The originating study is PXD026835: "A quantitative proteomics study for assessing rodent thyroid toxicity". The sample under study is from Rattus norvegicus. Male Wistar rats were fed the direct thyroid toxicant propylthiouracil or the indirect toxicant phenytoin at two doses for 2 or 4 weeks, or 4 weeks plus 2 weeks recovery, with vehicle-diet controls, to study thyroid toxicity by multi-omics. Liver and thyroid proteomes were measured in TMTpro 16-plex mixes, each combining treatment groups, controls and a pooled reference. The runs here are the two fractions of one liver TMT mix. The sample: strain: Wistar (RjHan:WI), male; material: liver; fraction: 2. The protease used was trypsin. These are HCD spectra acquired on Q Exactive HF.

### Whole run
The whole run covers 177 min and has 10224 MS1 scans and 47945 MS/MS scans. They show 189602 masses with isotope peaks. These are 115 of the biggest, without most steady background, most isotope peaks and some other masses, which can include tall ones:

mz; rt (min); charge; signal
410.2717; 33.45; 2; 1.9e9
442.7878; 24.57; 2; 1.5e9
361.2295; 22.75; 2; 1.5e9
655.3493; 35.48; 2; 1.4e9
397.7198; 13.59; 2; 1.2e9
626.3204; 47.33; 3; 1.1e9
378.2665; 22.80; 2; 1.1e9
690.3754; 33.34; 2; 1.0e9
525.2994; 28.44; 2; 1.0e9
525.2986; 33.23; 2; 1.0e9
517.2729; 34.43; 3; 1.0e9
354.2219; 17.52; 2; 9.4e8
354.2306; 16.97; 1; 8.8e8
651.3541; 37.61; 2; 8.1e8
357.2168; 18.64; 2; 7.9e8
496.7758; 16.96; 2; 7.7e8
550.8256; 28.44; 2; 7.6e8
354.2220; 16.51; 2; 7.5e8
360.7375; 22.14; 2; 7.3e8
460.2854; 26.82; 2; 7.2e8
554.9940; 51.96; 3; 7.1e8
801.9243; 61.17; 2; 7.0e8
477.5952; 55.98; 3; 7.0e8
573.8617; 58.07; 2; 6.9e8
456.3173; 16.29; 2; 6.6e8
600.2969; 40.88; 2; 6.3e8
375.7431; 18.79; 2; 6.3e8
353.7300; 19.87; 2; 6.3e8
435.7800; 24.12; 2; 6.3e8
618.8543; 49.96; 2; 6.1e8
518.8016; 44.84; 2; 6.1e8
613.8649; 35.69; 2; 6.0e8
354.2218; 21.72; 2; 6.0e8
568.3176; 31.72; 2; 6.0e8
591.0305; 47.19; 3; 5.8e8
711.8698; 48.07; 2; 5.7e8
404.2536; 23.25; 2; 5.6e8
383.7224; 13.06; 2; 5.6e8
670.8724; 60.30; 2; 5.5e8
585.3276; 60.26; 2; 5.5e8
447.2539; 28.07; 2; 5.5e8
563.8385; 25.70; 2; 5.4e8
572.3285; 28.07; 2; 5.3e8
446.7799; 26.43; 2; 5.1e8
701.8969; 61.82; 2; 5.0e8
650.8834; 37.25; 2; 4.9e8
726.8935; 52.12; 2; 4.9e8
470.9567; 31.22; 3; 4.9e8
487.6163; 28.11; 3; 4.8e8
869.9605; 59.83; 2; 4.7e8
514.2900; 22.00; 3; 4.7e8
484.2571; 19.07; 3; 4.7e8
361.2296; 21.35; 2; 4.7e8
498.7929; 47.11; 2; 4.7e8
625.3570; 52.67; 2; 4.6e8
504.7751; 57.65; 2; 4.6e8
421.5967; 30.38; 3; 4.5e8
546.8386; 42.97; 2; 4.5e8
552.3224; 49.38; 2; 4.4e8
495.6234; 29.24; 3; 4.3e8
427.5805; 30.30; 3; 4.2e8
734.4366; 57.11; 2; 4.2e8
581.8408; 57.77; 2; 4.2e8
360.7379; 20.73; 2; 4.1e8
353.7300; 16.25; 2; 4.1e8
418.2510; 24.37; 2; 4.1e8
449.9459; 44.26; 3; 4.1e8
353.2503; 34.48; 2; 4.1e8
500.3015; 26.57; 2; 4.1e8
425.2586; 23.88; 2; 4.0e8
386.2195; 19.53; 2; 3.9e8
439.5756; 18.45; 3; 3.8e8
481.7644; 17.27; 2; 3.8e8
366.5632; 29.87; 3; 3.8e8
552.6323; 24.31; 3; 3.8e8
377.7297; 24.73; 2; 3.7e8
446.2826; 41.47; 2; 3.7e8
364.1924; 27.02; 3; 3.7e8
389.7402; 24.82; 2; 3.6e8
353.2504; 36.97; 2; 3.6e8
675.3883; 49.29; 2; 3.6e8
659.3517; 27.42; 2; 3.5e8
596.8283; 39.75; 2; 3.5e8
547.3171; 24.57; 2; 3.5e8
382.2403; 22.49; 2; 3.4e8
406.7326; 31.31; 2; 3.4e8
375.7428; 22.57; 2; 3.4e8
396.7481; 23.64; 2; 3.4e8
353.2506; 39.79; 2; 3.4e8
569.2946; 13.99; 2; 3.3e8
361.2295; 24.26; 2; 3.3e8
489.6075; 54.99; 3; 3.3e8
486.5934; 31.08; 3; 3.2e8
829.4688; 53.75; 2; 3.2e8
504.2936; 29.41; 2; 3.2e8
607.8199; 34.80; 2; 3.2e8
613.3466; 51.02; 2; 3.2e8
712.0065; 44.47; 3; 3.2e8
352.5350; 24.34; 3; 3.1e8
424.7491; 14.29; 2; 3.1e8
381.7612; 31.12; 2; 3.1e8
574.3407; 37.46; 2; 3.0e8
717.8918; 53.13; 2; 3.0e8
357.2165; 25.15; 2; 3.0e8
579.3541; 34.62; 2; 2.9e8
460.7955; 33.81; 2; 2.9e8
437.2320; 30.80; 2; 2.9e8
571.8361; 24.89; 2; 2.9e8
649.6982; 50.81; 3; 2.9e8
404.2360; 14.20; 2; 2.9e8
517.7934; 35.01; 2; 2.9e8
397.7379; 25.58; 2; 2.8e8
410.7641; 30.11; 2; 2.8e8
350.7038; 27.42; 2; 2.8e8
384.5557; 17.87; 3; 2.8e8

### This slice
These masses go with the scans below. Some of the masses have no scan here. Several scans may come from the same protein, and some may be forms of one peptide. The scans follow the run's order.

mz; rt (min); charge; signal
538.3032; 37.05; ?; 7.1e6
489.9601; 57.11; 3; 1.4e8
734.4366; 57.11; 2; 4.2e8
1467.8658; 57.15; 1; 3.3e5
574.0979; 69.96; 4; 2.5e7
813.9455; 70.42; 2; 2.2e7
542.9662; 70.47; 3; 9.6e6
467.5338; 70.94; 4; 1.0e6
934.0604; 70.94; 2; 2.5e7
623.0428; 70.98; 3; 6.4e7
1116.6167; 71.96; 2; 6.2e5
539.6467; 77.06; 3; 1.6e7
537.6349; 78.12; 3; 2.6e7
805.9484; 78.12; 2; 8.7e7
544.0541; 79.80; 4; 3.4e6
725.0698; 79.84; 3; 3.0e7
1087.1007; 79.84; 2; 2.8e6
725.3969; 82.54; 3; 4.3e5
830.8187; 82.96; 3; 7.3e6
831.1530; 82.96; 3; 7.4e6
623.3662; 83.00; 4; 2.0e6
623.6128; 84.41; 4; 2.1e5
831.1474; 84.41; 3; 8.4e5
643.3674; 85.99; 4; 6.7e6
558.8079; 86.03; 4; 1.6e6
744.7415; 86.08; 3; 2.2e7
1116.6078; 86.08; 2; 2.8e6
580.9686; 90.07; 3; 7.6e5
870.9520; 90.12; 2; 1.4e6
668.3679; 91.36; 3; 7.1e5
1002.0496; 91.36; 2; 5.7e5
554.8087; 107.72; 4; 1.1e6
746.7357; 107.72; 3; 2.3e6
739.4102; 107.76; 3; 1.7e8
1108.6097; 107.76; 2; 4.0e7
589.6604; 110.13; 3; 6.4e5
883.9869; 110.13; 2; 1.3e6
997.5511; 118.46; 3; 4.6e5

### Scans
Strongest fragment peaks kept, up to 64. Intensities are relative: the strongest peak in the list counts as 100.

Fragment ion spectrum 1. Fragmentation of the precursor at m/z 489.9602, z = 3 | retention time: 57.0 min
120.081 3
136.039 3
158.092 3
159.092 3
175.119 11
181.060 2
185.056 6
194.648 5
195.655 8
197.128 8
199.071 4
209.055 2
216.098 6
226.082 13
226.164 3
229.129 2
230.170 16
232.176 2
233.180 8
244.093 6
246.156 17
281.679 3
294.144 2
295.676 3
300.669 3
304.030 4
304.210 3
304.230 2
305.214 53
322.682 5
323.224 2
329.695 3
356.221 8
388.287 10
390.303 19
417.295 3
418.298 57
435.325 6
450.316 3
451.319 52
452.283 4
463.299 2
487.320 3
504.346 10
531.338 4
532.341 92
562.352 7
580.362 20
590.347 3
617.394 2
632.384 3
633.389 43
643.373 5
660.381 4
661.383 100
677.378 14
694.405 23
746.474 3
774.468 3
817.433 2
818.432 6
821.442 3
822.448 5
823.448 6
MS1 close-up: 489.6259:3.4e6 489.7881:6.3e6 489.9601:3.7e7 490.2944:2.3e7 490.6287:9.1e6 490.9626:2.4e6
Ranking:
1) [TMTpro]-LNEINEK[TMTpro] - firm
Source protein: Carbamoyl-phosphate synthase [ammonia], mitochondrial (Cps1, P07756)
Fragment ions: internal NE-CO (216.098) | internal NE-H2O (226.082) | y1^2+ (226.164) | internal NE (244.093) | y2-H2O^2+ (281.679) | intact tag (305.214) | a1 (390.303) | b1 (418.298) | y1 (451.319) | a2 (504.346) | b2 (532.341) | y2-H2O (562.352) | y2 (580.362) | a3 (633.389) | b3-H2O (643.373) | b3 (661.383) | y3-NH3 (677.378) | y3 (694.405) | a4 (746.474) | b4 (774.468)

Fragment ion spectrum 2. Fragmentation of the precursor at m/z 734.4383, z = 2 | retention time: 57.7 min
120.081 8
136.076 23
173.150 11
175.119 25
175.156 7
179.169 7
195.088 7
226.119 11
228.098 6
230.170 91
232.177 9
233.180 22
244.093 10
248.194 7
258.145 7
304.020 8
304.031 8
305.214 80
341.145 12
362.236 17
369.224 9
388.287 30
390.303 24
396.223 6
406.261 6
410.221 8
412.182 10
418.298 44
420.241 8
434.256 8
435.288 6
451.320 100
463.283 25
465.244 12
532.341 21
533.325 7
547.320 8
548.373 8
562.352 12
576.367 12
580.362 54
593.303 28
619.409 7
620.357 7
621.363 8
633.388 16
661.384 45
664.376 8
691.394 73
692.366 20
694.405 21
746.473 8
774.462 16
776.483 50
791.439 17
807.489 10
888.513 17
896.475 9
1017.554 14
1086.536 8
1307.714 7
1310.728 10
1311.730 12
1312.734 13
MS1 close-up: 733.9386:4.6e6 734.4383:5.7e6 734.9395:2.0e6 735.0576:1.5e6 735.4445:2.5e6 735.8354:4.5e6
Same neutral mass as scan 1, at another charge. Recurring here: that scan's b1, b2, b3, b4, y1, y2 and y3.
Ranking:
1) [TMTpro]-LNEINEK[TMTpro] - firm
Source protein: Carbamoyl-phosphate synthase [ammonia], mitochondrial (Cps1, P07756)
Fragment ions: intact tag (305.214) | a1 (390.303) | b1 (418.298) | y1 (451.320) | b2 (532.341) | y2-H2O (562.352) | y2 (580.362) | a3 (633.388) | b3 (661.384) | y3 (694.405) | a4 (746.473) | b4 (774.462) | y4 (807.489) | b5 (888.513) | b6 (1017.554)

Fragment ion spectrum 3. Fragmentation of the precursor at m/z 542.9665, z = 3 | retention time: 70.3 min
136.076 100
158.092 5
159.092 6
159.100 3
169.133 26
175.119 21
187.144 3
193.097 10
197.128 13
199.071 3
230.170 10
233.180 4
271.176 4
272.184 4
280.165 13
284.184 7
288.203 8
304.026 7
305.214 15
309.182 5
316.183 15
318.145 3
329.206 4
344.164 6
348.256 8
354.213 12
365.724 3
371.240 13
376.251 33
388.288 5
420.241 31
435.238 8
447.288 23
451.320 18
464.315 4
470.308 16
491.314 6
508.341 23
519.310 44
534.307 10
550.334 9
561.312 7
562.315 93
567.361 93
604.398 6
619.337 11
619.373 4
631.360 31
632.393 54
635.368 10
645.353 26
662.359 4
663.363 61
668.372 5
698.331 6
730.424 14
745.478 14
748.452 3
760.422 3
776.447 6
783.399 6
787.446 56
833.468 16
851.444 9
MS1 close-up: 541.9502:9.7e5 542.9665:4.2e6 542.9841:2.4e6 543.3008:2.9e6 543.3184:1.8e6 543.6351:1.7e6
Ranking:
1) [TMTpro]-AADTIGYPVM[Oxidation]IR - firm
Source protein: Carbamoyl-phosphate synthase [ammonia], mitochondrial (Cps1, P07756)
Fragment ions: immonium Y (136.076) | y1-NH3 (158.092) | internal PV-CO (169.133) | y1 (175.119) | internal PV (197.128) | y2-NH3 (271.176) | y5-CH4SO^2+ (284.184) | y2 (288.203) | intact tag (305.214) | y5^2+ (316.183) | internal GYP (318.145) | internal PVM[Oxidation] (344.164) | a1 (348.256) | y3-CH4SO (371.240) | b1 (376.251) | y3 (435.238) | b2 (447.288) | y4-CH4SO (470.308) | y4 (534.307) | b3 (562.315) | y5-CH4SO (567.361) | y5 (631.360) | a4 (635.368) | b4-H2O (645.353) | b4 (663.363) | y6-CH4SO (730.424) | a5 (748.452) | b5 (776.447) | y7-CH4SO (787.446) | b6 (833.468) | y7 (851.444)
Further peaks fit a co-eluting peptide: [TMTpro]-DVIIVDC[Carbamidomethyl]GK[TMTpro], charge 3, m/z 542.98; its peaks: y1 (451.320) | y2 (508.341) | b2 (519.310) | b3 (632.393) | y3 (668.372) | b4 (745.478) | y4 (783.399)

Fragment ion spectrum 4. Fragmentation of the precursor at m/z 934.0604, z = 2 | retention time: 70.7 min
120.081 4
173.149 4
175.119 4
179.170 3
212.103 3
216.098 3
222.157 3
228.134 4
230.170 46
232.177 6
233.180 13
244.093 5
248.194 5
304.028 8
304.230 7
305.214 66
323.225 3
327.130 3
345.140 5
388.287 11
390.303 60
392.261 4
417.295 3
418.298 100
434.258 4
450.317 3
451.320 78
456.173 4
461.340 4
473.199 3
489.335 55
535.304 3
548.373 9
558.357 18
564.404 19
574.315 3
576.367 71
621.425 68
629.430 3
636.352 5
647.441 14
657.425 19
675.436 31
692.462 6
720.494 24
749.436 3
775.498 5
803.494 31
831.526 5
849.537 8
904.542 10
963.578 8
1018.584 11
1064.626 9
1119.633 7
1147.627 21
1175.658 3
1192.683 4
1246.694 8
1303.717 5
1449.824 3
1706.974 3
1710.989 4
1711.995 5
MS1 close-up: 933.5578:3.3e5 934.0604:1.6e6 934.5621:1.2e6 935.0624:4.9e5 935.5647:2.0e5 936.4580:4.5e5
Ranking:
1) [TMTpro]-IASVQTNEVGLK[TMTpro] - firm
Source protein: Carbamoyl-phosphate synthase [ammonia], mitochondrial (Cps1, P07756)
Fragment ions: internal TN (216.098) | internal VQ (228.134) | internal NE (244.093) | intact tag (305.214) | internal TNE-H2O (327.130) | internal TNE (345.140) | a1 (390.303) | b1 (418.298) | y1 (451.320) | a2 (461.340) | internal QTNE (473.199) | b2 (489.335) | a3 (548.373) | b3-H2O (558.357) | y2 (564.404) | b3 (576.367) | y3 (621.425) | a4 (647.441) | b4-H2O (657.425) | b4 (675.436) | y4 (720.494) | a5 (775.498) | b5 (803.494) | y5-H2O (831.526) | y5 (849.537) | b6 (904.542) | y6 (963.578) | b7 (1018.584) | y7 (1064.626) | a8 (1119.633) | b8 (1147.627) | y8-NH3 (1175.658) | y8 (1192.683) | b9 (1246.694) | b10 (1303.717) | y11 (1449.824)

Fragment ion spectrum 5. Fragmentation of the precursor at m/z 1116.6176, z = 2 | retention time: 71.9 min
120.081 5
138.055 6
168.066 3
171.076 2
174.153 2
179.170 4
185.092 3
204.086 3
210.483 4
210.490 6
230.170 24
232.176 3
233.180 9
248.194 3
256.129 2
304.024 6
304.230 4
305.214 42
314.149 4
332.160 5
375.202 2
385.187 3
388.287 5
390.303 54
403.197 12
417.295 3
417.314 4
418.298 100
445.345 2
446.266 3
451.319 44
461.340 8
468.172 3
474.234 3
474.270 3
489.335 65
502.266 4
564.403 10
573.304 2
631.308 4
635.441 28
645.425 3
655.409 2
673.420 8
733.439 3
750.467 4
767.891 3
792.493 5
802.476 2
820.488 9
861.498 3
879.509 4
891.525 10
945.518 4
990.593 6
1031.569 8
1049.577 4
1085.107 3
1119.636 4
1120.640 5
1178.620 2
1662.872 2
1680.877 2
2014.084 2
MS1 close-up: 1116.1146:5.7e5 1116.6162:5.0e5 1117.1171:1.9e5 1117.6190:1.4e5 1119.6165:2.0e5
Ranking:
1) [TMTpro]-IAPSFAVESM[Oxidation]EDALK[TMTpro] - good
Source protein: Carbamoyl-phosphate synthase [ammonia], mitochondrial (Cps1, P07756)
Fragment ions: immonium F (120.081) | internal PS (185.092) | internal APS (256.129) | intact tag (305.214) | internal PSF-H2O (314.149) | internal PSF (332.160) | a1 (390.303) | internal APSF (403.197) | b1 (418.298) | y1 (451.319) | a2 (461.340) | b2 (489.335) | internal PSFAV (502.266) | y2 (564.403) | internal PSFAVE (631.308) | y3 (635.441) | a4 (645.425) | b4-H2O (655.409) | b4 (673.420) | y4-NH3 (733.439) | y4 (750.467) | a5 (792.493) | b5-H2O (802.476) | b5 (820.488) | y5-H2O (861.498) | y5 (879.509) | b6 (891.525) | b7 (990.593) | y7-CH4SO (1049.577) | b8 (1119.636) | b8 13C (1120.640) | y8-CH4SO (1178.620)

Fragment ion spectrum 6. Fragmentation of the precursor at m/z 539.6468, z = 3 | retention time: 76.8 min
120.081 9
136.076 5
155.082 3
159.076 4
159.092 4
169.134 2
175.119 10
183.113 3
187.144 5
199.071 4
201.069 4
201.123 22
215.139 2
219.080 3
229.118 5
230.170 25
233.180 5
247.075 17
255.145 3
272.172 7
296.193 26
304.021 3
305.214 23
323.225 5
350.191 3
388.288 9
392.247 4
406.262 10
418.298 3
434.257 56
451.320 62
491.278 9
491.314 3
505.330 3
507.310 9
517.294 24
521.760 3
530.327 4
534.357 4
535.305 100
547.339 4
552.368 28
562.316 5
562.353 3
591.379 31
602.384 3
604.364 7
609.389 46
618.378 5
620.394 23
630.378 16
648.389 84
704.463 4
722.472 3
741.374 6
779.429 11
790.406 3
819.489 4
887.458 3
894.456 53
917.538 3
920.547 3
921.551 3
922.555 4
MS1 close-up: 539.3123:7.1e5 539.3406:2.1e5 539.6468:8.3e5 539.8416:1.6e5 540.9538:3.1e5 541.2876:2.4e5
Ranking:
1) [TMTpro]-ETLMDLGTK[TMTpro] with an M+1 precursor - firm
Source protein: Carbamoyl-phosphate synthase [ammonia], mitochondrial (Cps1, P07756)
Fragment ions: internal GT (159.076) | internal TL-CO (187.144) | internal DL-CO (201.123) | internal TL (215.139) | internal MD-CO (219.080) | internal DL (229.118) | internal MD (247.075) | y3-H2O^2+ (296.193) | intact tag (305.214) | a1 (406.262) | b1 (434.257) | y1 (451.320) | a2 (507.310) | b2-H2O (517.294) | y2-H2O (534.357) | b2 (535.305) | y2 (552.368) | y3-H2O (591.379) | y3 (609.389) | a3 (620.394) | b3-H2O (630.378) | b3 (648.389) | y4-H2O (704.463) | y4 (722.472) | b4 (779.429) | y5-H2O (819.489) | b5 (894.456)

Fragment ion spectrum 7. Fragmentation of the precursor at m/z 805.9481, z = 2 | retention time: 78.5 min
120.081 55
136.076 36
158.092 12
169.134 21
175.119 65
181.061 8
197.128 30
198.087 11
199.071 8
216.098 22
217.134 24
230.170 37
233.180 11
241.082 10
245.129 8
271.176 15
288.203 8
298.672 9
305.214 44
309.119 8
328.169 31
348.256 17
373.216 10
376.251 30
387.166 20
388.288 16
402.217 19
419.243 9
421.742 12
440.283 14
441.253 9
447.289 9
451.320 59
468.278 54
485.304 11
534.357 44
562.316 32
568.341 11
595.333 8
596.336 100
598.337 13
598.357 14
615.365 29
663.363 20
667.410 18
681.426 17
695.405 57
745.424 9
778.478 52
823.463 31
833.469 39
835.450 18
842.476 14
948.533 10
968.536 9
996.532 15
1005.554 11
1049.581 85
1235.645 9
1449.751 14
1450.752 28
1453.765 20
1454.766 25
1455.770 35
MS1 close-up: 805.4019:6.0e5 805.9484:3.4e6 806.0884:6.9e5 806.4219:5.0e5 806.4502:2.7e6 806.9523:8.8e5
Against scan 3, the neutral mass is about 16.00 Da lighter. Recurring here: that scan's b1, b2, b3, b4, b6, y1 and y2. Shifted by that mass: that scan's y3 to 419.243, y5 to 615.365, y7 to 835.450.
Ranking:
1) [TMTpro]-AADTIGYPVMIR - firm
Source protein: Carbamoyl-phosphate synthase [ammonia], mitochondrial (Cps1, P07756)
Fragment ions: immonium Y (136.076) | y1-NH3 (158.092) | y1 (175.119) | y2-NH3 (271.176) | y2 (288.203) | intact tag (305.214) | internal PVM (328.169) | a1 (348.256) | b1 (376.251) | y3-NH3 (402.217) | y3 (419.243) | internal PVMI (441.253) | b2 (447.289) | b3 (562.316) | y5-NH3 (598.337) | y5 (615.365) | b4 (663.363) | b6 (833.469) | y7 (835.450) | y8 (948.533) | a7 (968.536) | b7 (996.532) | y9 (1049.581) | y11 (1235.645)

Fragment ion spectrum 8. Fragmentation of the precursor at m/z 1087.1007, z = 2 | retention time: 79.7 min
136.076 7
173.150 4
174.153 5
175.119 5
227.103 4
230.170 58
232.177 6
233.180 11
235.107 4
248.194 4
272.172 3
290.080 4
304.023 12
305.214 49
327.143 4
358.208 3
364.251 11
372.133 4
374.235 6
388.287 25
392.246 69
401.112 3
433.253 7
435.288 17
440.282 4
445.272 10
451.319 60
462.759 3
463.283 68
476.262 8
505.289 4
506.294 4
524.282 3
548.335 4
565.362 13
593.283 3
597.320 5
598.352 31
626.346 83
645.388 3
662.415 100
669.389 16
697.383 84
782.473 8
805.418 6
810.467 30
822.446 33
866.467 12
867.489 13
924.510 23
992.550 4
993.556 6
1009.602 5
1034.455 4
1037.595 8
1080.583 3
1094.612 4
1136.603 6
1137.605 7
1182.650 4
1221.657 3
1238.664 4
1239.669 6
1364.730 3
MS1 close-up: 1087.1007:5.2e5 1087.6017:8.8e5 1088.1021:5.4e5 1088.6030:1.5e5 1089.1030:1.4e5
Ranking:
1) [TMTpro]-SAYALGGLGSGIC[Carbamidomethyl]PNK[TMTpro] - firm
Source protein: Carbamoyl-phosphate synthase [ammonia], mitochondrial (Cps1, P07756)
Fragment ions: immonium Y (136.076) | internal AY (235.107) | intact tag (305.214) | a1 (364.251) | internal C[Carbamidomethyl]PN (372.133) | b1 (392.246) | a2 (435.288) | b2-H2O (445.272) | y1 (451.319) | b2 (463.283) | y2-NH3 (548.335) | y2 (565.362) | a3 (598.352) | b3 (626.346) | y3-NH3 (645.388) | y3 (662.415) | a4 (669.389) | b4 (697.383) | a5 (782.473) | y4-NH3 (805.418) | b5 (810.467) | y4 (822.446) | b6 (867.489) | b7 (924.510) | y6 (992.550) | a8 (1009.602) | b8 (1037.595) | b9 (1094.612) | y8 (1136.603) | y8 13C (1137.605) | b11 (1238.664) | b11 13C (1239.669)

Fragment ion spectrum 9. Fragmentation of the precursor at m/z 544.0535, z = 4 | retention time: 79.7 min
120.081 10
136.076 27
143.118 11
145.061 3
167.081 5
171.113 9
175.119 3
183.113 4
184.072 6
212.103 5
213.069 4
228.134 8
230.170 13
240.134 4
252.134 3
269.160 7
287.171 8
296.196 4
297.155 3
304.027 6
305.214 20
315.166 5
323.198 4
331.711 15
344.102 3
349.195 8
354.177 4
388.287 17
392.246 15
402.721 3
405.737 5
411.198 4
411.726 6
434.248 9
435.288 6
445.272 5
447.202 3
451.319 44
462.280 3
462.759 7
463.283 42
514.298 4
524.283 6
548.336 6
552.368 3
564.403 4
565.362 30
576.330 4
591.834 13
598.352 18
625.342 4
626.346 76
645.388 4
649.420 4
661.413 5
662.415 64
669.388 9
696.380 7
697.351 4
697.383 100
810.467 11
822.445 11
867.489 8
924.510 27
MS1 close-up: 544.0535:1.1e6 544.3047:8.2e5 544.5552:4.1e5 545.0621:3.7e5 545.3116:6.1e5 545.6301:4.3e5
Same neutral mass as scan 8, in a different charge state and at about the same time. Shared peaks include that scan's b4, b5, b6, b7, y1, y2, y3 and y4.
Ranking:
1) [TMTpro]-SAYALGGLGSGIC[Carbamidomethyl]PNK[TMTpro] - firm
Source protein: Carbamoyl-phosphate synthase [ammonia], mitochondrial (Cps1, P07756)
Fragment ions: immonium Y (136.076) | internal LG-CO (143.118) | internal GS (145.061) | internal LG (171.113) | internal PN (212.103) | internal LGG (228.134) | intact tag (305.214) | internal GLGS (315.166) | y3-NH3^2+ (323.198) | y3^2+ (331.711) | b1 (392.246) | y4^2+ (411.726) | a2 (435.288) | b2-H2O (445.272) | y1 (451.319) | b2 (463.283) | y2-NH3 (548.336) | y2 (565.362) | a3 (598.352) | y9^2+ (625.342) | b3 (626.346) | y3-NH3 (645.388) | y3 (662.415) | a4 (669.388) | b4 (697.383) | b5 (810.467) | y4 (822.445) | b6 (867.489) | b7 (924.510)

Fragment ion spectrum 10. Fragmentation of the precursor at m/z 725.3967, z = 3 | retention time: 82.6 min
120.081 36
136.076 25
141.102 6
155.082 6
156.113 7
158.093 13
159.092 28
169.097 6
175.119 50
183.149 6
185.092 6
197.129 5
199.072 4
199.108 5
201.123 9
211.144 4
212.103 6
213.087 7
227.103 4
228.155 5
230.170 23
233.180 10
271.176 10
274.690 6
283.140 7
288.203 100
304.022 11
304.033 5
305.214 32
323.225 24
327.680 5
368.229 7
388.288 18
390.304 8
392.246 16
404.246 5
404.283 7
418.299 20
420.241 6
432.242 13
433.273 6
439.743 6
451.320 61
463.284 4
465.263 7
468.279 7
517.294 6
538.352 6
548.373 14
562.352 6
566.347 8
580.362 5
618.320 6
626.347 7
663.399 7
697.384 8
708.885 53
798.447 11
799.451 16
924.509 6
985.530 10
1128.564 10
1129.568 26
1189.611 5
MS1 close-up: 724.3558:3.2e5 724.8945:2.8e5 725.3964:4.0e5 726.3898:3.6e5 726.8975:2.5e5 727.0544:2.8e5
Compared with scan 8, this peptide measures about 0.98 Da heavier. Shared peaks include scan 8's b1, b2, b3, b4, b7 and y1. Shifted by that mass: that scan's y2 to 566.347, y3 to 663.399.
Ranking:
1) [TMTpro]-SAYALGGLGSGIC[Carbamidomethyl]PN[Deamidated]K[TMTpro] - firm
Source protein: Carbamoyl-phosphate synthase [ammonia], mitochondrial (Cps1, P07756)
Fragment ions: immonium Y (136.076) | intact tag (305.214) | b1 (392.246) | y1 (451.320) | b2 (463.284) | y2 (566.347) | b3 (626.347) | y3 (663.399) | b4 (697.384) | b7 (924.509)

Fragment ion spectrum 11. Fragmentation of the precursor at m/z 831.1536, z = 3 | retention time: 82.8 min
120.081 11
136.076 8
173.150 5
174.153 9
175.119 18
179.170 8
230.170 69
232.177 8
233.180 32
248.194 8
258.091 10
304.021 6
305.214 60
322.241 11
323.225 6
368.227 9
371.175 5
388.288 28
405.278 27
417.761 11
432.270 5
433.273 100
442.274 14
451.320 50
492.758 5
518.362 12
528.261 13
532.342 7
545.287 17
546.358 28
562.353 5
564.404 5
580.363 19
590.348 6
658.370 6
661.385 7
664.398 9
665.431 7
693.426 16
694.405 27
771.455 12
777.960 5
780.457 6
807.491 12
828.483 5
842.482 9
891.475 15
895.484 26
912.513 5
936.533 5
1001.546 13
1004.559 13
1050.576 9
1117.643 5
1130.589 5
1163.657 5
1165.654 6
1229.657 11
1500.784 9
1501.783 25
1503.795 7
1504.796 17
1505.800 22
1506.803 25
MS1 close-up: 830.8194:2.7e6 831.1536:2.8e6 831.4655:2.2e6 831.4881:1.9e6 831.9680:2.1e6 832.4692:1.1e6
Ranking:
1) [TMTpro]-QLFSDK[TMTpro]LNEINEK[TMTpro] with an M+1 precursor - firm
Source protein: Carbamoyl-phosphate synthase [ammonia], mitochondrial (Cps1, P07756)
Fragment ions: immonium F (120.081) | intact tag (305.214) | a1 (405.278) | b1 (433.273) | y1 (451.320) | a2 (518.362) | b2 (546.358) | y2-H2O (562.353) | y2 (580.363) | b6^2+ (664.398) | a3 (665.431) | b3 (693.426) | y3 (694.405) | b8^2+ (777.960) | b4 (780.457) | y4 (807.491) | b9^2+ (842.482) | b5 (895.484) | y5 (936.533) | y6 (1050.576) | y7 (1163.657)

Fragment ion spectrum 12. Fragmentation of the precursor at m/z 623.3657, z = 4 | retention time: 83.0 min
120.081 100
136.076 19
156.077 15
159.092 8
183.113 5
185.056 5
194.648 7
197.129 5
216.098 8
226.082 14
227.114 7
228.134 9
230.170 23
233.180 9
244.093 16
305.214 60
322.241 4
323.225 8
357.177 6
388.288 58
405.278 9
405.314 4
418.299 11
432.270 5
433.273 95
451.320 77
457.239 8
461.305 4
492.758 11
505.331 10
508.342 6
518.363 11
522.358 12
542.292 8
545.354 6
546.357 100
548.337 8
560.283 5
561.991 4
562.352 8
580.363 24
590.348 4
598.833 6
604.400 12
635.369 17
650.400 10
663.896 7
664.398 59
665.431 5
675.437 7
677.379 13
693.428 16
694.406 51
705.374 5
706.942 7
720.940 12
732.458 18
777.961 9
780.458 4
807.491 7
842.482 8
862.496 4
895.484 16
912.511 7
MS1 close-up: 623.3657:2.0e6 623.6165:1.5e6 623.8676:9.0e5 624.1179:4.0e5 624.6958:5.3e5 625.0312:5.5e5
Against scan 2, the neutral mass is about 1022.57 Da heavier. The peaks in common include that scan's y1, y2, y3 and y4.
Ranking:
1) [TMTpro]-QLFSDK[TMTpro]LNEINEK[TMTpro] - firm
Source protein: Carbamoyl-phosphate synthase [ammonia], mitochondrial (Cps1, P07756)
Fragment ions: immonium F (120.081) | internal NE-CO (216.098) | internal NE-H2O (226.082) | internal LN (228.134) | internal NE (244.093) | intact tag (305.214) | internal LNE (357.177) | a1 (405.278) | b1 (433.273) | y1 (451.320) | a2 (518.363) | b2 (546.357) | internal DK[TMTpro] (548.337) | y2-H2O (562.352) | y2 (580.363) | internal SDK[TMTpro] (635.369) | b6^2+ (664.398) | a3 (665.431) | y3-NH3 (677.379) | b3 (693.428) | y3 (694.406) | b7^2+ (720.940) | b8^2+ (777.961) | b4 (780.458) | y4 (807.491) | b9^2+ (842.482) | b5 (895.484)

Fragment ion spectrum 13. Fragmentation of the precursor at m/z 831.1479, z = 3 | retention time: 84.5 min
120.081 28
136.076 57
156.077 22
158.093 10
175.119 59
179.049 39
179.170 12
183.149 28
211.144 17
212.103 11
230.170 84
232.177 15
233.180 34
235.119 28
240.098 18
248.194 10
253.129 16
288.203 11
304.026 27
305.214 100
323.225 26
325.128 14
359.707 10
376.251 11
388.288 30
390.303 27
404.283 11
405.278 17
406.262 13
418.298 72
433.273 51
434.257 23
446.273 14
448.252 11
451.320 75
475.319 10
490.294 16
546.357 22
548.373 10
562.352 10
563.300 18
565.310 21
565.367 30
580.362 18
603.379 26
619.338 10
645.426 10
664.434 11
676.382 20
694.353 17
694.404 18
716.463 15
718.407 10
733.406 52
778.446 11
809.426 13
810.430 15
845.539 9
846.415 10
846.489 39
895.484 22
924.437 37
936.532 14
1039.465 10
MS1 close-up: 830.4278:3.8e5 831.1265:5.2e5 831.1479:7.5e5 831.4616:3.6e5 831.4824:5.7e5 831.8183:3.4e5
Compared with scan 12, this peptide measures about 0.99 Da heavier. Recurring here: scan 12's b1, b2, b5, y1, y2 and y3. Shifted by that mass, divided by the ion's charge: scan 12's b8^2+ to 778.446.
Ranking:
1) [TMTpro]-QLFSDK[TMTpro]LN[Deamidated]EINEK[TMTpro] - good
Source protein: Carbamoyl-phosphate synthase [ammonia], mitochondrial (Cps1, P07756)
Fragment ions: immonium F (120.081) | intact tag (305.214) | a1 (405.278) | b1 (433.273) | y1 (451.320) | b2 (546.357) | y2-H2O (562.352) | y2 (580.362) | y3 (694.404) | b8^2+ (778.446) | b5 (895.484) | y5 (936.532)

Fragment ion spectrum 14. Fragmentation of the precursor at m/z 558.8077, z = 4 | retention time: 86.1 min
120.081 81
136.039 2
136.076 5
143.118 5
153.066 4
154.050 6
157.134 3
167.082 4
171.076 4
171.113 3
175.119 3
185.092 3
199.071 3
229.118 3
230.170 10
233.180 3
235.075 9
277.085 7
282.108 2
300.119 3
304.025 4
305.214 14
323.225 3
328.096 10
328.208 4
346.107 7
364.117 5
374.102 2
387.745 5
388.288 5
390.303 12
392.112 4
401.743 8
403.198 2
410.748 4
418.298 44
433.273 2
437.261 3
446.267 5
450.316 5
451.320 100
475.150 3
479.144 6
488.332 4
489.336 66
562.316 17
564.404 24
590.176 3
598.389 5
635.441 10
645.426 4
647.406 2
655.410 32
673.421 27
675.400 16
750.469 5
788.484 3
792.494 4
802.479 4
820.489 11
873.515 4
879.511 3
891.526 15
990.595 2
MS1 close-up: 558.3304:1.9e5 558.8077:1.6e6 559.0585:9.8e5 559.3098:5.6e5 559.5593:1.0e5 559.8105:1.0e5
The same neutral mass as scan 5, at another charge, but 14 min later. The peaks in common include scan 5's b5, b6, b7, y1, y2, y3, y4 and y5.
Ranking:
1) [TMTpro]-IAPSFAVESM[Oxidation]EDALK[TMTpro] - firm
Source protein: Carbamoyl-phosphate synthase [ammonia], mitochondrial (Cps1, P07756)
Fragment ions: immonium F (120.081) | internal AV-CO (143.118) | internal PS-H2O (167.082) | internal AV (171.113) | internal PS (185.092) | internal VE (229.118) | internal SM[Oxidation] (235.075) | internal M[Oxidation]E (277.085) | intact tag (305.214) | internal ESM[Oxidation]-H2O (346.107) | internal ESM[Oxidation] (364.117) | internal M[Oxidation]ED-H2O (374.102) | a1 (390.303) | internal M[Oxidation]ED (392.112) | internal APSF (403.198) | b1 (418.298) | y1 (451.320) | internal SM[Oxidation]ED (479.144) | b2 (489.336) | y2 (564.404) | y3 (635.441) | a4 (645.426) | b4-H2O (655.410) | b4 (673.421) | y4 (750.469) | a5 (792.494) | b5-H2O (802.479) | b5 (820.489) | b6-H2O (873.515) | y5 (879.511) | b6 (891.526) | b7 (990.595)

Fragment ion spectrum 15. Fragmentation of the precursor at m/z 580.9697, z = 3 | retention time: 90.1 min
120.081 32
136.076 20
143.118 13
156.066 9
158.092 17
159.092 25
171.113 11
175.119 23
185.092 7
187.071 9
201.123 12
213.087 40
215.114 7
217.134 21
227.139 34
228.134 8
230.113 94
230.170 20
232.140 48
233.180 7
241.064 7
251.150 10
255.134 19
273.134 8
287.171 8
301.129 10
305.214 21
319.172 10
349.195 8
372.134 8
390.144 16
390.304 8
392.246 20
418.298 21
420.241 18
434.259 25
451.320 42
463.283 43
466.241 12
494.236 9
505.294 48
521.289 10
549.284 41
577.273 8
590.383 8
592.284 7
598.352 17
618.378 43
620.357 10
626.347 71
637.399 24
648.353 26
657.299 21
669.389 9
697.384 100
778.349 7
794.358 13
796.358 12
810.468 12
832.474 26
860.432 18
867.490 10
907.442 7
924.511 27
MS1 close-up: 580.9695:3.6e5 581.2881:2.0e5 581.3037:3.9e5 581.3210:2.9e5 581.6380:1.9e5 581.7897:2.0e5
Compared with scan 9, the neutral mass is about 432.30 Da lighter. The peaks in common include scan 9's b1, b2, b3, b4, b5, b6 and b7. Moved by the same mass: scan 9's y3 to 230.113 (y2 here), y4 to 390.144 (y3 here).
Ranking:
1) [TMTpro]-SAYALGGLGSGIC[Carbamidomethyl]PN - firm
Source protein: Carbamoyl-phosphate synthase [ammonia], mitochondrial (Cps1, P07756)
Fragment ions: immonium Y (136.076) | y2-NH3 (213.087) | internal LGG (228.134) | y2 (230.113) | intact tag (305.214) | y3-H2O (372.134) | y3 (390.144) | b1 (392.246) | b2 (463.283) | a3 (598.352) | b3 (626.347) | a4 (669.389) | b4 (697.384) | b5 (810.468) | b6 (867.490) | b7 (924.511)

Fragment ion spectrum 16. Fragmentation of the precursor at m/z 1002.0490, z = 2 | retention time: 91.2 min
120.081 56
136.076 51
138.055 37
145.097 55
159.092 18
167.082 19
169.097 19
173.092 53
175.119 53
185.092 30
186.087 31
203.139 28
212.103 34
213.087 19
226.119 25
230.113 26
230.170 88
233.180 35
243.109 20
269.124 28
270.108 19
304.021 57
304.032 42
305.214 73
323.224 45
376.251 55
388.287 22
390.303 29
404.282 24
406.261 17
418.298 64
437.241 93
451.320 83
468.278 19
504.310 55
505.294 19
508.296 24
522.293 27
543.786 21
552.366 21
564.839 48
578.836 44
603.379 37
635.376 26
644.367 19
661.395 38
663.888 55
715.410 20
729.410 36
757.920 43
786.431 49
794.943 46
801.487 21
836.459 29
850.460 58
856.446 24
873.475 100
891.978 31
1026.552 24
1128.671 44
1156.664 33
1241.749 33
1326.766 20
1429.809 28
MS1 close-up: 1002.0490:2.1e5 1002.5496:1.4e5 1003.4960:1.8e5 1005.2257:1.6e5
Ranking:
1) [TMTpro]-AERPDGLILGMGGQTAL - firm
Source protein: Carbamoyl-phosphate synthase [ammonia], mitochondrial (Cps1, P07756)
Fragment ions: y2 (203.139) | internal GGQ (243.109) | internal PDG (270.108) | intact tag (305.214) | b1 (376.251) | b2 (505.294) | b8^2+ (578.836) | b9^2+ (635.376) | b3-NH3 (644.367) | b3 (661.395) | b10^2+ (663.888) | b11^2+ (729.410) | b12^2+ (757.920) | b13^2+ (786.431) | b14^2+ (850.460) | b5-NH3 (856.446) | b5 (873.475) | b15-H2O^2+ (891.978) | b7-NH3 (1026.552) | a8 (1128.671) | b8 (1156.664) | b10 (1326.766)

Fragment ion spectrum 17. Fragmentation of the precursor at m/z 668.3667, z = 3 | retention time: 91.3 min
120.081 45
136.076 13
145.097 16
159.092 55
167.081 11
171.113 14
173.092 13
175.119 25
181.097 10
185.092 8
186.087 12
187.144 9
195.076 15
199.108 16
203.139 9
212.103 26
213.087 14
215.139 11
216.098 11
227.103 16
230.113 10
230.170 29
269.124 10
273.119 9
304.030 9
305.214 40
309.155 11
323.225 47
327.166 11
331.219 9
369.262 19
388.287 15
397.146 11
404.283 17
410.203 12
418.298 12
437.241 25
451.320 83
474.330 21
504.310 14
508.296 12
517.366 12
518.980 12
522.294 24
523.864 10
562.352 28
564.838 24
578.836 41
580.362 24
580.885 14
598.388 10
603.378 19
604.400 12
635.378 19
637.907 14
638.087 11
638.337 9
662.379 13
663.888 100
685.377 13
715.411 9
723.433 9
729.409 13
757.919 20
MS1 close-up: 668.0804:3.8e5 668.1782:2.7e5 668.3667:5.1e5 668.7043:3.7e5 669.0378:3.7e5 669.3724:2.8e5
The same neutral mass as scan 16, in a different charge state and at about the same time. Shared peaks include scan 16's b8^2+, b9^2+, b10^2+, b11^2+, b12^2+ and y2.
Ranking:
1) [TMTpro]-AERPDGLILGMGGQTAL - firm
Source protein: Carbamoyl-phosphate synthase [ammonia], mitochondrial (Cps1, P07756)
Fragment ions: y2 (203.139) | intact tag (305.214) | b5^2+ (437.241) | b7^2+ (522.294) | b8^2+ (578.836) | b9^2+ (635.378) | b10^2+ (663.888) | b11^2+ (729.409) | b12^2+ (757.919)

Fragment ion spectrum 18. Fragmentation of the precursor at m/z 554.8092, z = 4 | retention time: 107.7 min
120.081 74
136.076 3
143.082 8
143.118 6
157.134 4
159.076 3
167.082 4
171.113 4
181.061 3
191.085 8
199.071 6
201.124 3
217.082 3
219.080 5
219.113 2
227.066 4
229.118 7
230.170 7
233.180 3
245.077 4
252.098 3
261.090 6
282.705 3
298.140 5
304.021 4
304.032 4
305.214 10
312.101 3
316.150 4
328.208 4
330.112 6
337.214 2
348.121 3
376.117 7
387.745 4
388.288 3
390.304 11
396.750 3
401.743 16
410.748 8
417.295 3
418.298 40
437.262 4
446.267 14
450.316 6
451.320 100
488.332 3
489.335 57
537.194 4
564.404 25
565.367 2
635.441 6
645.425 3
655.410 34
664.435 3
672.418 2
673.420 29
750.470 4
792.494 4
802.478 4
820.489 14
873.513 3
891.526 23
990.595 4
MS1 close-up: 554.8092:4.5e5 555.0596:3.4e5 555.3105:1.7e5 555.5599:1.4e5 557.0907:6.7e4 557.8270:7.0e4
Relative to scan 14, the neutral mass is about 15.99 Da lighter. Shared peaks include scan 14's b4, b5, b6, b7, y1, y2, y3 and y4.
Ranking:
1) [TMTpro]-IAPSFAVESMEDALK[TMTpro] - firm
Source protein: Carbamoyl-phosphate synthase [ammonia], mitochondrial (Cps1, P07756)
Fragment ions: immonium F (120.081) | internal AV-CO (143.118) | internal AV (171.113) | internal SM-CO (191.085) | internal ES-H2O (199.071) | internal VE-CO (201.124) | internal ES (217.082) | internal SM (219.080) | internal FA (219.113) | internal ED-H2O (227.066) | internal VE (229.118) | internal ED (245.077) | internal ME (261.090) | y2^2+ (282.705) | internal VES-H2O (298.140) | intact tag (305.214) | internal VES (316.150) | internal ESM-H2O (330.112) | internal ESM (348.121) | internal MED (376.117) | a1 (390.304) | b1 (418.298) | y1 (451.320) | b2 (489.335) | y2 (564.404) | y3 (635.441) | a4 (645.425) | b4-H2O (655.410) | b4 (673.420) | y4 (750.470) | a5 (792.494) | b5-H2O (802.478) | b5 (820.489) | b6-H2O (873.513) | b6 (891.526) | b7 (990.595)

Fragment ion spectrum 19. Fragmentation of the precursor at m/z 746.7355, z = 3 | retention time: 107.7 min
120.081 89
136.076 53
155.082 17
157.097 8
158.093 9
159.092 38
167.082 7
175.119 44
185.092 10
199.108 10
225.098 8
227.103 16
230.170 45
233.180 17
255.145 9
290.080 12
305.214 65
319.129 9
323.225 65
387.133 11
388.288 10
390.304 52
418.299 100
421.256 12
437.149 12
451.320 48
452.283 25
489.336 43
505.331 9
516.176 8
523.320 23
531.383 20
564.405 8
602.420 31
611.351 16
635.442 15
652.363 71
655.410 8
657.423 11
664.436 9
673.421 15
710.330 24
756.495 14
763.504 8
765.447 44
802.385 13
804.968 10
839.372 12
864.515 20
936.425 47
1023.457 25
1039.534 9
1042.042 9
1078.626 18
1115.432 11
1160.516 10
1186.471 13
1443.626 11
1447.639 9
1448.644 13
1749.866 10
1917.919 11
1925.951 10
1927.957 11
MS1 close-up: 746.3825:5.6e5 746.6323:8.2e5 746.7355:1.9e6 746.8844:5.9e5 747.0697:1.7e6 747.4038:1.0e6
Ranking:
1) [TMTpro]-IAPSFAVESMEDALK[TMTpro] + a sodium ion in place of a proton (+21.982 Da) (site open) - tentative
Source protein: Carbamoyl-phosphate synthase [ammonia], mitochondrial (Cps1, P07756), if the peptide is right
Fragment ions: immonium F (120.081) | intact tag (305.214) | a1 (390.304) | b1 (418.299) | y1 (451.320) | b2 (489.336) | y2 (564.405) | y3 (635.442) | b4-H2O (655.410) | b4 (673.421) | y13 (1749.866)

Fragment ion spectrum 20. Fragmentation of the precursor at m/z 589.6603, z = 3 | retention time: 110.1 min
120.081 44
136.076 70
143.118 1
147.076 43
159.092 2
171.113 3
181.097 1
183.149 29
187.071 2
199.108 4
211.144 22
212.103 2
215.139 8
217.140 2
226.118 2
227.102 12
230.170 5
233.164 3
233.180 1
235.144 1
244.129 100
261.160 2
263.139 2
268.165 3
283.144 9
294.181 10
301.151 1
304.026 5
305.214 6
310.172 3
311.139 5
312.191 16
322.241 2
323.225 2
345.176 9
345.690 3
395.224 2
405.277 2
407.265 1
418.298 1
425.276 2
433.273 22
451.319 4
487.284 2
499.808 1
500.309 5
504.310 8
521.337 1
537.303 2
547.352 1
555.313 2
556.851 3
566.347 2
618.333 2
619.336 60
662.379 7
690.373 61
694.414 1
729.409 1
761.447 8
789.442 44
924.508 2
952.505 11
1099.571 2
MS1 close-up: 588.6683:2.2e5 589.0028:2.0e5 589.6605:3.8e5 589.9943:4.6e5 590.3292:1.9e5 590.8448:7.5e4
Ranking:
1) [TMTpro]-QADAVYFLPITPQ - firm
Source protein: Carbamoyl-phosphate synthase [ammonia], mitochondrial (Cps1, P07756)
Fragment ions: immonium F (120.081) | immonium Y (136.076) | internal AV-CO (143.118) | y1 (147.076) | internal AV (171.113) | internal TP-H2O (181.097) | internal LP-CO (183.149) | internal AD (187.071) | internal TP (199.108) | internal LP (211.144) | internal IT (215.139) | y2-H2O (226.118) | y2-NH3 (227.102) | internal FL-CO (233.164) | internal VY-CO (235.144) | y2 (244.129) | internal FL (261.160) | internal VY (263.139) | internal YF-CO (283.144) | internal PIT-H2O (294.181) | intact tag (305.214) | internal YF (311.139) | internal PIT (312.191) | y3 (345.176) | a1 (405.277) | internal LPIT (425.276) | b1 (433.273) | b2-NH3 (487.284) | b2 (504.310) | y5-H2O (537.303) | y5 (555.313) | b3 (619.336) | a4 (662.379) | b4 (690.373) | a5 (761.447) | b5 (789.442) | a6 (924.508) | b6 (952.505) | b7 (1099.571)

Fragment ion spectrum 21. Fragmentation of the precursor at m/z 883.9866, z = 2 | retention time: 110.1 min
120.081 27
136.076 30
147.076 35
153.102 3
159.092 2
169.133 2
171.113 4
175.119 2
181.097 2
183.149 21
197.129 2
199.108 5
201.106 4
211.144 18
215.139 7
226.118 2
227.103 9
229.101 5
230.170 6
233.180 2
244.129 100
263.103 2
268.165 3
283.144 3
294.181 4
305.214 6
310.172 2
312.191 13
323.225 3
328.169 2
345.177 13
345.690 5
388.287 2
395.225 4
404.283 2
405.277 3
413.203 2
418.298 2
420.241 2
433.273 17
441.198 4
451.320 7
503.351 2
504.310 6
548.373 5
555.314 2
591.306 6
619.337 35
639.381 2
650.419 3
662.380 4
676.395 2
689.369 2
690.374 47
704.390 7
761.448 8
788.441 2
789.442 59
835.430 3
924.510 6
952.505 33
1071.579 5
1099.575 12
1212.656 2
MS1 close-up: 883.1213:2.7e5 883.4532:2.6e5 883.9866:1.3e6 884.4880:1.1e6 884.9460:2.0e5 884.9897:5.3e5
Same neutral mass as scan 20, in a different charge state and at about the same time. Recurring here: that scan's b4, b5, b6, b7, y1, y2, y3 and y5.
Ranking:
1) [TMTpro]-QADAVYFLPITPQ - firm
Source protein: Carbamoyl-phosphate synthase [ammonia], mitochondrial (Cps1, P07756)
Fragment ions: immonium F (120.081) | immonium Y (136.076) | y1 (147.076) | internal AV (171.113) | internal TP-H2O (181.097) | internal LP-CO (183.149) | internal IT-H2O (197.129) | internal TP (199.108) | internal LP (211.144) | internal IT (215.139) | y2-H2O (226.118) | y2-NH3 (227.103) | y2 (244.129) | internal PIT-H2O (294.181) | intact tag (305.214) | internal PIT (312.191) | y3 (345.177) | a1 (405.277) | b1 (433.273) | b2 (504.310) | y5 (555.314) | b3 (619.337) | a4 (662.380) | b4 (690.374) | a5 (761.448) | b5 (789.442) | a6 (924.510) | b6 (952.505) | a7 (1071.579) | b7 (1099.575) | b8 (1212.656)

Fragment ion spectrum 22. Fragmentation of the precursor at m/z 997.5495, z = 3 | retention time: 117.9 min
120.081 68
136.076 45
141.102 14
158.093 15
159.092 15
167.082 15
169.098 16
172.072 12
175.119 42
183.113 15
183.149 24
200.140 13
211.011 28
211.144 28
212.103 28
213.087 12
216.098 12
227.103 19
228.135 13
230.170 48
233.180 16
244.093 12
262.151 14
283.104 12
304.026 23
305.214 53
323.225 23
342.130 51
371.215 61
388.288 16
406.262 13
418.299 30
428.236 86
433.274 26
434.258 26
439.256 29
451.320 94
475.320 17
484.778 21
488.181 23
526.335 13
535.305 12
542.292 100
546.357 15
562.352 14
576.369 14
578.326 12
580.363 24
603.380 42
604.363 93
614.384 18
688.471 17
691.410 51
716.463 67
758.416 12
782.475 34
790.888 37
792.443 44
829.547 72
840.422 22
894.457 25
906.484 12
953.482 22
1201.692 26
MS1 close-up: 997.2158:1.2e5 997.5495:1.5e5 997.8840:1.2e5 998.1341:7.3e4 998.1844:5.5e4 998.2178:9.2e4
Ranking:
1) [TMTpro]-QLGIIPLLDPEDVFTENPDEK[TMTpro] - good
Fragment ions: immonium F (120.081) | intact tag (305.214) | internal DPE (342.130) | b1 (433.274) | internal PLLD (439.256) | y1 (451.320) | b2 (546.357) | y2-H2O (562.352) | y2 (580.363) | b3 (603.380) | a4 (688.471) | b4 (716.463) | y4 (792.443) | b5 (829.547) | y5 (906.484)

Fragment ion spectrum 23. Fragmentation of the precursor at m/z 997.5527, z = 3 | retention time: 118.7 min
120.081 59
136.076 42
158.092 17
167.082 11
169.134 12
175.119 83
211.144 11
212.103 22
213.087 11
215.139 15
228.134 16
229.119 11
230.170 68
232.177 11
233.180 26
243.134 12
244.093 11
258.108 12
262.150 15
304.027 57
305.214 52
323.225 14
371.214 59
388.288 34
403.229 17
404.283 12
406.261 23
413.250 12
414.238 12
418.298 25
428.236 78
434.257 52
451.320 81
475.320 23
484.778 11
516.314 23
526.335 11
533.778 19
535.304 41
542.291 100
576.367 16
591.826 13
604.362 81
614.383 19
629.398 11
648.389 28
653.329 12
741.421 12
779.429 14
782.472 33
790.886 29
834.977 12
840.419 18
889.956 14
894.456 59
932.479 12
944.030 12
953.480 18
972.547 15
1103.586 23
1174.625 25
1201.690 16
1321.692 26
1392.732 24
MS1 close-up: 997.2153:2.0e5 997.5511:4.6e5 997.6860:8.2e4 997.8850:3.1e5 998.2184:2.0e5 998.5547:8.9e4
Ranking:
1) [TMTpro]-ETLMDLGTK[TMTpro]AFAMTNQILVER with an M+1 precursor - firm
Source protein: Carbamoyl-phosphate synthase [ammonia], mitochondrial (Cps1, P07756)
Fragment ions: immonium F (120.081) | y1-NH3 (158.092) | y1 (175.119) | intact tag (305.214) | y3 (403.229) | a1 (406.261) | b1 (434.257) | y4 (516.314) | b2 (535.304) | y5 (629.398) | b3 (648.389) | b4 (779.429) | b10^2+ (834.977) | b5 (894.456) | b12^2+ (944.030) | y8 (972.547) | y9 (1103.586) | y10 (1174.625) | y11 (1321.692) | y12 (1392.732)

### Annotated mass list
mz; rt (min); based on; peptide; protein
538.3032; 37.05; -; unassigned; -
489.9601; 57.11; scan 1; [TMTpro]-LNEINEK[TMTpro]; Cps1
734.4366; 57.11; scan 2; [TMTpro]-LNEINEK[TMTpro]; Cps1
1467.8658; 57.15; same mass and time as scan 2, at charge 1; [TMTpro]-LNEINEK[TMTpro]; Cps1
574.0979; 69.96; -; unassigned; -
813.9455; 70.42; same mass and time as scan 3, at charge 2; [TMTpro]-AADTIGYPVM[Oxidation]IR; Cps1
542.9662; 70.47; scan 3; [TMTpro]-AADTIGYPVM[Oxidation]IR; Cps1
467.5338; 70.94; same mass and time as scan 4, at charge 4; [TMTpro]-IASVQTNEVGLK[TMTpro]; Cps1
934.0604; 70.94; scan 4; [TMTpro]-IASVQTNEVGLK[TMTpro]; Cps1
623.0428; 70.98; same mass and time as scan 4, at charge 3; [TMTpro]-IASVQTNEVGLK[TMTpro]; Cps1
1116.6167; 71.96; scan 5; [TMTpro]-IAPSFAVESM[Oxidation]EDALK[TMTpro]; Cps1
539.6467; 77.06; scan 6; [TMTpro]-ETLMDLGTK[TMTpro] with an M+1 precursor; Cps1
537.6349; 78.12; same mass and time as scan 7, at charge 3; [TMTpro]-AADTIGYPVMIR; Cps1
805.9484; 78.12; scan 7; [TMTpro]-AADTIGYPVMIR; Cps1
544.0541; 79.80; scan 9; [TMTpro]-SAYALGGLGSGIC[Carbamidomethyl]PNK[TMTpro]; Cps1
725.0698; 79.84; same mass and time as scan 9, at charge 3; [TMTpro]-SAYALGGLGSGIC[Carbamidomethyl]PNK[TMTpro]; Cps1
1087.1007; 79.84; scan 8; [TMTpro]-SAYALGGLGSGIC[Carbamidomethyl]PNK[TMTpro]; Cps1
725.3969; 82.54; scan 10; [TMTpro]-SAYALGGLGSGIC[Carbamidomethyl]PN[Deamidated]K[TMTpro]; Cps1
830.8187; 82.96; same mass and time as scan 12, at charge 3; [TMTpro]-QLFSDK[TMTpro]LNEINEK[TMTpro]; Cps1
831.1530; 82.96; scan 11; [TMTpro]-QLFSDK[TMTpro]LNEINEK[TMTpro] with an M+1 precursor; Cps1
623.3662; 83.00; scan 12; [TMTpro]-QLFSDK[TMTpro]LNEINEK[TMTpro]; Cps1
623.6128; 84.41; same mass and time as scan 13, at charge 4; [TMTpro]-QLFSDK[TMTpro]LN[Deamidated]EINEK[TMTpro]; Cps1
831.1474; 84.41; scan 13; [TMTpro]-QLFSDK[TMTpro]LN[Deamidated]EINEK[TMTpro]; Cps1
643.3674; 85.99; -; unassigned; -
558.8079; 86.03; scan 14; [TMTpro]-IAPSFAVESM[Oxidation]EDALK[TMTpro]; Cps1
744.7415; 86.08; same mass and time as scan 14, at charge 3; [TMTpro]-IAPSFAVESM[Oxidation]EDALK[TMTpro]; Cps1
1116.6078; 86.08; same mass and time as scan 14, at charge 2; [TMTpro]-IAPSFAVESM[Oxidation]EDALK[TMTpro]; Cps1
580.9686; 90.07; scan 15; [TMTpro]-SAYALGGLGSGIC[Carbamidomethyl]PN; Cps1
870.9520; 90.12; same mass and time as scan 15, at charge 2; [TMTpro]-SAYALGGLGSGIC[Carbamidomethyl]PN; Cps1
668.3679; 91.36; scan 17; [TMTpro]-AERPDGLILGMGGQTAL; Cps1
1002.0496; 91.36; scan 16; [TMTpro]-AERPDGLILGMGGQTAL; Cps1
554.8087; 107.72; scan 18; [TMTpro]-IAPSFAVESMEDALK[TMTpro]; Cps1
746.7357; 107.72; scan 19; [TMTpro]-IAPSFAVESMEDALK[TMTpro] and a sodium ion in place of a proton (+21.982 Da), position not fixed by the fragments (only a guess); Cps1, if the peptide is right
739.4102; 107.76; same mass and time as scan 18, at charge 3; [TMTpro]-IAPSFAVESMEDALK[TMTpro]; Cps1
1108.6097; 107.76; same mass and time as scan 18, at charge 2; [TMTpro]-IAPSFAVESMEDALK[TMTpro]; Cps1
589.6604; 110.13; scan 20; [TMTpro]-QADAVYFLPITPQ; Cps1
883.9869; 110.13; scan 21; [TMTpro]-QADAVYFLPITPQ; Cps1
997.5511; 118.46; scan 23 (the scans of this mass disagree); [TMTpro]-ETLMDLGTK[TMTpro]AFAMTNQILVER with an M+1 precursor; Cps1

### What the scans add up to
- Scans 1, 2, 3, 4, 5, 6, 7, 8, 9, 10, 11, 12, 13, 14, 15, 16, 17, 18, 20, 21 and 23: 11 peptides of Carbamoyl-phosphate synthase [ammonia], mitochondrial (Cps1, P07756). These scans cover residues 466-490, 498-514 and 548-624 of its 1500 residues. Scan 19 may belong here too.